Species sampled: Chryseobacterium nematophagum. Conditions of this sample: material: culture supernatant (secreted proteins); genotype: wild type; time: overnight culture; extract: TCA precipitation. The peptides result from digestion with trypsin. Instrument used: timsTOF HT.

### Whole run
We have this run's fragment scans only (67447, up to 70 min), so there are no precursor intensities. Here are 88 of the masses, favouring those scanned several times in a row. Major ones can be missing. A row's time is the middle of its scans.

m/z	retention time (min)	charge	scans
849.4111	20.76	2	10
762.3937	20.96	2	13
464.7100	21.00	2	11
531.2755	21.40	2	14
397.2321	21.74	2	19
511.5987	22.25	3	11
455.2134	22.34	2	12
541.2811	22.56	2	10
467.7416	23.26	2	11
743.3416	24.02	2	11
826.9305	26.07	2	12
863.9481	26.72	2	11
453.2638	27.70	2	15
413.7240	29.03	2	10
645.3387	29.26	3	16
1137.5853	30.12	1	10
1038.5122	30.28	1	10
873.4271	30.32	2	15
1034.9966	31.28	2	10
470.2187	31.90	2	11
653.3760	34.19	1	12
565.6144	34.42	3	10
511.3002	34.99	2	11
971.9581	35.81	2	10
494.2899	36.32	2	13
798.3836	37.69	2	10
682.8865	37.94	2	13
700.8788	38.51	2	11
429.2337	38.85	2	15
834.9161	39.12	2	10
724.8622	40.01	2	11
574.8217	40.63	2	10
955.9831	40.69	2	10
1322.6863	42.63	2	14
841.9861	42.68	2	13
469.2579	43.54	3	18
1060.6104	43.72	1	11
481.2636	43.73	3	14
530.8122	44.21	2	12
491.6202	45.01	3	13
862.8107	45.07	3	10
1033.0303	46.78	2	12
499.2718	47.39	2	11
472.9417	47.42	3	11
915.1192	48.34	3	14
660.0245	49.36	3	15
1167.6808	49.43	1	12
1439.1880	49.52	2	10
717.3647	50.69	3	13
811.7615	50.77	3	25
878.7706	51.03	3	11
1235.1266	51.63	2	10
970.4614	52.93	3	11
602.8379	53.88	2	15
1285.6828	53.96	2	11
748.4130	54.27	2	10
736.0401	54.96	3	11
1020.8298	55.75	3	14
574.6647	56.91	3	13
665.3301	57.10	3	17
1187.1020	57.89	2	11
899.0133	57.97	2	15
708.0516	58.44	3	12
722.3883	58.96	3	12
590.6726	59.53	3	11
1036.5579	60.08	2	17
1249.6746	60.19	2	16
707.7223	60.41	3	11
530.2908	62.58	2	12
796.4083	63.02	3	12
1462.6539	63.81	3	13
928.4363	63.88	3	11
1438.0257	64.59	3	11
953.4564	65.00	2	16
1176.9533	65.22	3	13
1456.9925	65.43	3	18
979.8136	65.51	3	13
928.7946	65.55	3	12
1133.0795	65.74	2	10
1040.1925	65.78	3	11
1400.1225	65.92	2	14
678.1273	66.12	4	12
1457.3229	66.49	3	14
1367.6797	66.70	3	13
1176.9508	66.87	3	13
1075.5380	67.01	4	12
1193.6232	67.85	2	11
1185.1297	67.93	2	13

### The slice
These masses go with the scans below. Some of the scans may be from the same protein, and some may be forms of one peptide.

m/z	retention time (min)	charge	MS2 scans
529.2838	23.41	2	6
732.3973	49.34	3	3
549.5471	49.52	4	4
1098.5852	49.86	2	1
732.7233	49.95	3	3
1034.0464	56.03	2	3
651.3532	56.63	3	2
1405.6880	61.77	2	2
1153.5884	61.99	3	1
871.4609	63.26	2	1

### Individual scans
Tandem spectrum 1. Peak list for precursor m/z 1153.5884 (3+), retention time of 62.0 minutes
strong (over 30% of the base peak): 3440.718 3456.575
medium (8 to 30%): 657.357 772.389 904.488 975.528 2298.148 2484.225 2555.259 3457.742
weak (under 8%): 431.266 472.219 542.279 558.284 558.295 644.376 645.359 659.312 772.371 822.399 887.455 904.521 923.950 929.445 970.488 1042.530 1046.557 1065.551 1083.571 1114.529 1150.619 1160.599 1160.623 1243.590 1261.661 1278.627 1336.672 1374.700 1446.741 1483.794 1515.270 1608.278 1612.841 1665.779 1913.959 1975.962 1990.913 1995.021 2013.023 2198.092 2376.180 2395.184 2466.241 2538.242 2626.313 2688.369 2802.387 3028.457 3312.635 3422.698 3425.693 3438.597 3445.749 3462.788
Top candidate: INTTQVDPTISSLIEWDVANTNAAPYNVANVK (99%)
From: T9SS C-terminal target domain-containing protein (D1632_15930, A0A3M7L8W7)
Ion assignments:
| m/z | ion |
|---|---|
| 431.266 | y4 |
| 644.376 | y6 +NV |
| 904.488 | y8 +PY |
| 975.528 | y9 +A |
| 1046.557 | y10 +A |
| 1160.599 | y11 +N |
| 1261.661 | y12 +T |
| 1446.741 | y14 +AN |
| 923.950 | y17++ +WDV |
| 1975.962 | y18 +E |
| 2376.180 | y22 |
| 2802.387 | y26 |
| 1515.270 | y28++ +QV |
| 558.284 | b5 |
| 657.357 | b6 +V |
| 772.389 | b7 +D |
| 970.488 | b9 +PT |
| 1083.571 | b10 +I |
| 1483.794 | b14 |
| 1612.841 | b15 +E |
| 1913.959 | b17 +WD |
| 2013.023 | b18 +V |
| 2198.092 | b20 +AN |
| 2484.225 | b23 +TNA |
| 2555.259 | b24 +A |
| 3028.457 | b28 |
| 3312.635 | b31 +ANV |
| 887.455 | y8-NH3 |
| 822.399 | y16-NH3++ |
| 1065.551 | b10-H2O |
| 1995.021 | b18-H2O |
| 2395.184 | b22-H2O |
| 2466.241 | b23-H2O |
| 2538.242 | b24-NH3 |
| 472.219 | int(WDVA) |
| 659.312 | int(PYNVAN) |

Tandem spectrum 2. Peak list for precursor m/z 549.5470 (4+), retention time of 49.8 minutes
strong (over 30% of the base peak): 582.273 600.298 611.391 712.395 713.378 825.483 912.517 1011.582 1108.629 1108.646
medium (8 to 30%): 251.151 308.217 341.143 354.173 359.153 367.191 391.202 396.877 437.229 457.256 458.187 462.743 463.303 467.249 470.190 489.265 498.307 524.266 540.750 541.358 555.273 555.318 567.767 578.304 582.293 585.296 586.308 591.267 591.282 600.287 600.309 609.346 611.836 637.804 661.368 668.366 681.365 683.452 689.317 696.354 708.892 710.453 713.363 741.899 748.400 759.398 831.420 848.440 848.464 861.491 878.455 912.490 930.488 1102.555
Top candidate: KDDIQLYPNPVSDVLHITK (99%)
From: T9SS C-terminal target domain-containing protein (D1632_15930, A0A3M7L8W7)
Ion assignments:
| m/z | ion |
|---|---|
| 498.307 | y4 |
| 611.391 | y5 +L |
| 710.453 | y6 +V |
| 825.483 | y7 +D |
| 912.517 | y8 +S |
| 1011.582 | y9 +V |
| 1108.629 | y10 +P |
| 611.836 | y11++ +N |
| 741.899 | y13++ +YP |
| 359.153 | b3 +KDD |
| 600.298 | b5 +IQ |
| 713.378 | b6 +L |
| 341.143 | b3-H2O |
| 582.293 | b5-H2O |
| 696.354 | b6-NH3 |
| 463.303 | int(VLHI) |

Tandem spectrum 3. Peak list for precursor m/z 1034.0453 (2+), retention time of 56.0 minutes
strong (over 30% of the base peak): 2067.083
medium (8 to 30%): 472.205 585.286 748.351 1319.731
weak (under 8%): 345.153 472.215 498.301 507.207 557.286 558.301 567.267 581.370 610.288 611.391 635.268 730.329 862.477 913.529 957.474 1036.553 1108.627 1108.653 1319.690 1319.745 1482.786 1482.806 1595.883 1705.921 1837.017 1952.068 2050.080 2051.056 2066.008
Against scan 2, the neutral mass is about 128.08 Da lighter. Recurring here: that scan's y4, y5 and y10. Shifted by that mass: scan 2's b5 to 472.205 (b4 here), b6 to 585.286 (b5 here).
Top candidate: DDIQLYPNPVSDVLHITK (99%)
From: T9SS C-terminal target domain-containing protein (D1632_15930, A0A3M7L8W7)
Ion assignments:
| m/z | ion |
|---|---|
| 498.301 | y4 |
| 611.391 | y5 +L |
| 1108.627 | y10 |
| 1319.731 | y12 +PN |
| 1482.786 | y13 +Y |
| 1595.883 | y14 +L |
| 862.477 | y15++ +Q |
| 1837.017 | y16 +I |
| 1952.068 | y17 +D |
| 472.205 | b4 |
| 585.286 | b5 +L |
| 748.351 | b6 +Y |
| 1705.921 | y15-H2O |
| 567.267 | b5-H2O |
| 730.329 | b6-H2O |
| 2067.083 | parent |

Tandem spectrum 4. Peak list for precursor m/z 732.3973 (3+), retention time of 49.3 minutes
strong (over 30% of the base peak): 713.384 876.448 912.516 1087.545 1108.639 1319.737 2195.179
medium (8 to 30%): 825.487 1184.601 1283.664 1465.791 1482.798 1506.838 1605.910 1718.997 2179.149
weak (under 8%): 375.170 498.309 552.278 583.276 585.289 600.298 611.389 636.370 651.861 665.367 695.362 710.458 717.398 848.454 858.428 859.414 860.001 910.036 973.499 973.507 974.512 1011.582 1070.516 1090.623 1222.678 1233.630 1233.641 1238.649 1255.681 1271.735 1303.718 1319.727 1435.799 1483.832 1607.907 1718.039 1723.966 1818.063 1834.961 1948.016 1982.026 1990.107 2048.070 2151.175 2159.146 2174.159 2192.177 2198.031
The same neutral mass as scan 2, in a different charge state and at about the same time. Recurring here: that scan's b6, y4, y5, y6, y7, y8, y9 and y10.
Top candidate: KDDIQLYPNPVSDVLHITK (99%)
From: T9SS C-terminal target domain-containing protein (D1632_15930, A0A3M7L8W7)
Ion assignments:
| m/z | ion |
|---|---|
| 498.309 | y4 |
| 611.389 | y5 +L |
| 710.458 | y6 +V |
| 825.487 | y7 +D |
| 912.516 | y8 +S |
| 1011.582 | y9 +V |
| 1108.639 | y10 +P |
| 1222.678 | y11 +N |
| 1319.727 | y12 +P |
| 1482.798 | y13 +Y |
| 1723.966 | y15 +QL |
| 600.298 | b5 |
| 713.384 | b6 +L |
| 876.448 | b7 +Y |
| 973.499 | b8 +P |
| 1087.545 | b9 +N |
| 1184.601 | b10 +P |
| 1283.664 | b11 +V |
| 1834.961 | b16 |
| 1948.016 | b17 +I |
| 974.512 | b17++ |
| 1090.623 | y10-H2O |
| 651.861 | y12-NH3++ |
| 1465.791 | y13-NH3 |
| 583.276 | b5-NH3 |
| 695.362 | b6-H2O |
| 858.428 | b7-H2O |
| 859.414 | b7-NH3 |
| 1070.516 | b9-NH3 |
| 848.454 | a7 |
| 2195.179 | parent |
| 375.170 | int(YPN) |

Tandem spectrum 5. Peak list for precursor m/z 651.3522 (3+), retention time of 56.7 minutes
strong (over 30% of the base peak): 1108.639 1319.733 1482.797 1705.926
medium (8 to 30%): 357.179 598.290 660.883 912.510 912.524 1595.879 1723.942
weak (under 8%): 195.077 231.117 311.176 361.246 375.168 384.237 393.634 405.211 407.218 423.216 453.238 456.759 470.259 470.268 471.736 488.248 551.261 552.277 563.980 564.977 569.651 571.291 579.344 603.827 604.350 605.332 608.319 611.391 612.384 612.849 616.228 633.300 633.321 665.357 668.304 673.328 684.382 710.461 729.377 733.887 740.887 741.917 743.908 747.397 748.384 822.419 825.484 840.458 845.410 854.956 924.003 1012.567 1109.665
Relative to scan 3, this peptide measures about 115.04 Da lighter. Recurring here: scan 3's y5, y10, y12, y13 and y14. Moved by the same mass: scan 3's b6 to 633.321 (b5 here).
Top candidate: DIQLYPNPVSDVLHITK (99%)
From: T9SS C-terminal target domain-containing protein (D1632_15930, A0A3M7L8W7)
Ion assignments:
| m/z | ion |
|---|---|
| 361.246 | y3 +ITK |
| 611.391 | y5 +LH |
| 710.461 | y6 +V |
| 825.484 | y7 +D |
| 912.510 | y8 +S |
| 456.759 | y8++ |
| 1108.639 | y10 +PV |
| 1319.733 | y12 +PN |
| 1482.797 | y13 +Y |
| 1595.879 | y14 +L |
| 1723.942 | y15 +Q |
| 357.179 | b3 +DIQ |
| 470.259 | b4 +L |
| 633.321 | b5 +Y |
| 1705.926 | y15-H2O |
| 453.238 | b4-NH3 |
| 605.332 | a5 |
| 375.168 | int(YPN) |
| 405.211 | int(QLY) |
| 488.248 | int(LYPN) |

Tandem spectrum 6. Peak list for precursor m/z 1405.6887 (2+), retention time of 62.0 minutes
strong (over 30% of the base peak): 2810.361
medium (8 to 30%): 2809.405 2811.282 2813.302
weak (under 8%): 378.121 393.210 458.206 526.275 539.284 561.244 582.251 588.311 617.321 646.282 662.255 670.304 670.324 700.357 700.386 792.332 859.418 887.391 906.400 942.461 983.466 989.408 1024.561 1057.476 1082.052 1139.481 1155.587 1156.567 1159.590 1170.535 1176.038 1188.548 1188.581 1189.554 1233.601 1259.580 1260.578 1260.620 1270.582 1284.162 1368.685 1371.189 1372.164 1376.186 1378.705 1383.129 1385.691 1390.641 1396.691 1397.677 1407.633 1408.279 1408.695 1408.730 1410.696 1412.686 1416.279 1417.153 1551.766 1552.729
Top candidate: IDVTNGVC(cam)ESIAPADIAVSDIMFSSAK (60%)
From: T9SS C-terminal target domain-containing protein (D1632_15930, A0A3M7L8W7), if the peptide is right
Ion assignments:
| m/z | ion |
|---|---|
| 539.284 | y5 |
| 670.324 | y6 +M |
| 1155.587 | y11 |
| 1551.766 | y15 |
| 1188.548 | b11 |
| 1259.580 | b12 +A |
| 1233.601 | y24-NH3++ |
| 1057.476 | b10-H2O |
| 1170.535 | b11-H2O |
| 1396.691 | parent-H2O++ |
| 2810.361 | parent |
| 1189.554 | b11 isotope |
| 1260.578 | b12 isotope |

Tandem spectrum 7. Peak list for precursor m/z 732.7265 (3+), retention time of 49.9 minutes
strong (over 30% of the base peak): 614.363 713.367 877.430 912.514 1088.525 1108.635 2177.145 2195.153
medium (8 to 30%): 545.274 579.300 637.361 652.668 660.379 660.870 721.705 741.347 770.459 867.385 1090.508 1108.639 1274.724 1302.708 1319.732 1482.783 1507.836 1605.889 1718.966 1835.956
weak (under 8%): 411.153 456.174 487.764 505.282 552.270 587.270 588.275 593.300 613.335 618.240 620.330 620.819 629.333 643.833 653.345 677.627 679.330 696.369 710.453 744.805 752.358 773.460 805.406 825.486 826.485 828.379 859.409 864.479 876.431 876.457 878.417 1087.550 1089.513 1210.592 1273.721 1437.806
Compared with scan 4, this peptide measures about 0.99 Da heavier. The peaks in common include that scan's y6, y7, y8, y10, y12 and y13. Moved by the same mass: scan 4's b7 to 877.430, b9 to 1088.525.
Top candidate: KDDIQ(deam)LYPNPVSDVLHITK (85%)
From: T9SS C-terminal target domain-containing protein (D1632_15930, A0A3M7L8W7)
Ion assignments:
| m/z | ion |
|---|---|
| 710.453 | y6 |
| 825.486 | y7 +D |
| 912.514 | y8 +S |
| 1108.635 | y10 +PV |
| 1319.732 | y12 +PN |
| 1482.783 | y13 +Y |
| 877.430 | b7 |
| 1088.525 | b9 +PN |
| 593.300 | b10++ +P |
| 1302.708 | y12-NH3 |
| 859.409 | b7-H2O |

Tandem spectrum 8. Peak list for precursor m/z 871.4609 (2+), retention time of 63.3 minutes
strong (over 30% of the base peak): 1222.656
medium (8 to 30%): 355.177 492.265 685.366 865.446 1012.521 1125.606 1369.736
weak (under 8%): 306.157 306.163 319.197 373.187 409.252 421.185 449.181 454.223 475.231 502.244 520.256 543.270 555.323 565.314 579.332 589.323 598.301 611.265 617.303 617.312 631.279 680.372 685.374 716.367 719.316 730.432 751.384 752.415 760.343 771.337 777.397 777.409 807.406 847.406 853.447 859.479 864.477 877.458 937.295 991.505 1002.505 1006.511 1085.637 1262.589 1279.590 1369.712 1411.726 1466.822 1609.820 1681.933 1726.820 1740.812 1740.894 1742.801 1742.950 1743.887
Top candidate: VSWFPIFNATYQIR (99%)
From: T9SS C-terminal target domain-containing protein (D1632_15930, A0A3M7L8W7)
Ion assignments:
| m/z | ion |
|---|---|
| 680.372 | y5 |
| 865.446 | y7 +NA |
| 1012.521 | y8 +F |
| 1125.606 | y9 +I |
| 1222.656 | y10 +P |
| 1369.736 | y11 +F |
| 685.366 | y11++ |
| 373.187 | b3 +VSW |
| 520.256 | b4 +F |
| 617.312 | b5 +P |
| 877.458 | b7 +IF |
| 991.505 | b8 +N |
| 355.177 | b3-H2O |
| 502.244 | b4-H2O |
| 421.185 | int(SWF) |

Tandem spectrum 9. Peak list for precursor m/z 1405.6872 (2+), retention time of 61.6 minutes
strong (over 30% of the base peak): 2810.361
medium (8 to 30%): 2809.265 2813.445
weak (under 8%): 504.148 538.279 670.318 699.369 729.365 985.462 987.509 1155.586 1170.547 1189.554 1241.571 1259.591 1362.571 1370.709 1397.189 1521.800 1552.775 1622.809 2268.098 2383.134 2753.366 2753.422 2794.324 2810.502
Top candidate: IDVTNGVC(cam)ESIAPADIAVSDIMFSSAK (90%)
From: T9SS C-terminal target domain-containing protein (D1632_15930, A0A3M7L8W7)
Ion assignments:
| m/z | ion |
|---|---|
| 670.318 | y6 |
| 985.462 | y9 +SDI |
| 1155.586 | y11 +AV |
| 1622.809 | y16 |
| 2268.098 | y22 |
| 699.369 | b7 |
| 1259.591 | b12 |
| 1170.547 | b11-H2O |
| 1241.571 | b12-H2O |
| 1397.189 | parent-NH3++ |
| 2810.361 | parent |

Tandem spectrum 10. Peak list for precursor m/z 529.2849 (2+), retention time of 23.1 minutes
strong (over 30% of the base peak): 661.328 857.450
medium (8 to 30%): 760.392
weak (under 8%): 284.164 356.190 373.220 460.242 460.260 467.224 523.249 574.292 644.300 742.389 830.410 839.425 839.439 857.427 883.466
Top candidate: SLPVSNSPTR (99%)
From: T9SS C-terminal target domain-containing protein (D1632_15930, A0A3M7L8W7)
Ion assignments:
| m/z | ion |
|---|---|
| 373.220 | y3 +PTR |
| 460.260 | y4 +S |
| 574.292 | y5 +N |
| 661.328 | y6 +S |
| 760.392 | y7 +V |
| 857.450 | y8 +P |
| 883.466 | b9 |
| 356.190 | y3-NH3 |
| 644.300 | y6-NH3 |
| 742.389 | y7-H2O |
| 839.439 | y8-H2O |

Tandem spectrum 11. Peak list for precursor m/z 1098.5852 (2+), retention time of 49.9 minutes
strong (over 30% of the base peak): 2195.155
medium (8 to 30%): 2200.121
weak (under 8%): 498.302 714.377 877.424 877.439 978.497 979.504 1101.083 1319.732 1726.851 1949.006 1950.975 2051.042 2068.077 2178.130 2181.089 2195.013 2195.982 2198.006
Relative to scan 4, this peptide measures about 0.99 Da heavier. Recurring here: scan 4's y4 and y12. Moved by the same mass: scan 4's b6 to 714.377, b7 to 877.424, b17 to 1949.006.
Top candidate: KDDIQ(deam)LYPNPVSDVLHITK (80%)
From: T9SS C-terminal target domain-containing protein (D1632_15930, A0A3M7L8W7), if the peptide is right
Ion assignments:
| m/z | ion |
|---|---|
| 498.302 | y4 |
| 1319.732 | y12 |
| 2068.077 | y18 |
| 714.377 | b6 |
| 877.424 | b7 +Y |
| 1949.006 | b17 |
| 2051.042 | y18-NH3 |

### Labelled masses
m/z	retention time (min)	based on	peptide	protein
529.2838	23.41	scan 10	SLPVSNSPTR	T9SS C-terminal target domain-containing protein (A0A3M7L8W7)
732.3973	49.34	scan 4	KDDIQLYPNPVSDVLHITK	T9SS C-terminal target domain-containing protein (A0A3M7L8W7)
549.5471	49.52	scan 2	KDDIQLYPNPVSDVLHITK	T9SS C-terminal target domain-containing protein (A0A3M7L8W7)
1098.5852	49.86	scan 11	KDDIQ(deam)LYPNPVSDVLHITK (uncertain)	T9SS C-terminal target domain-containing protein (A0A3M7L8W7), if the peptide is right
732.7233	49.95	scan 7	KDDIQ(deam)LYPNPVSDVLHITK	T9SS C-terminal target domain-containing protein (A0A3M7L8W7)
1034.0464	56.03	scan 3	DDIQLYPNPVSDVLHITK	T9SS C-terminal target domain-containing protein (A0A3M7L8W7)
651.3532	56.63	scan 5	DIQLYPNPVSDVLHITK	T9SS C-terminal target domain-containing protein (A0A3M7L8W7)
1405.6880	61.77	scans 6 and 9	IDVTNGVC(cam)ESIAPADIAVSDIMFSSAK	T9SS C-terminal target domain-containing protein (A0A3M7L8W7)
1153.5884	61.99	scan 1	INTTQVDPTISSLIEWDVANTNAAPYNVANVK	T9SS C-terminal target domain-containing protein (A0A3M7L8W7)
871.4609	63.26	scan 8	VSWFPIFNATYQIR	T9SS C-terminal target domain-containing protein (A0A3M7L8W7)

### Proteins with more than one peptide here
- Scans 1, 2, 3, 4, 5, 7, 8, 9 and 10: 7 peptides of T9SS C-terminal target domain-containing protein (D1632_15930, A0A3M7L8W7). These scans cover residues 478-487, 551-582, 636-676 and 894-912 of its 968 residues. Scans 6 and 11 may belong here too.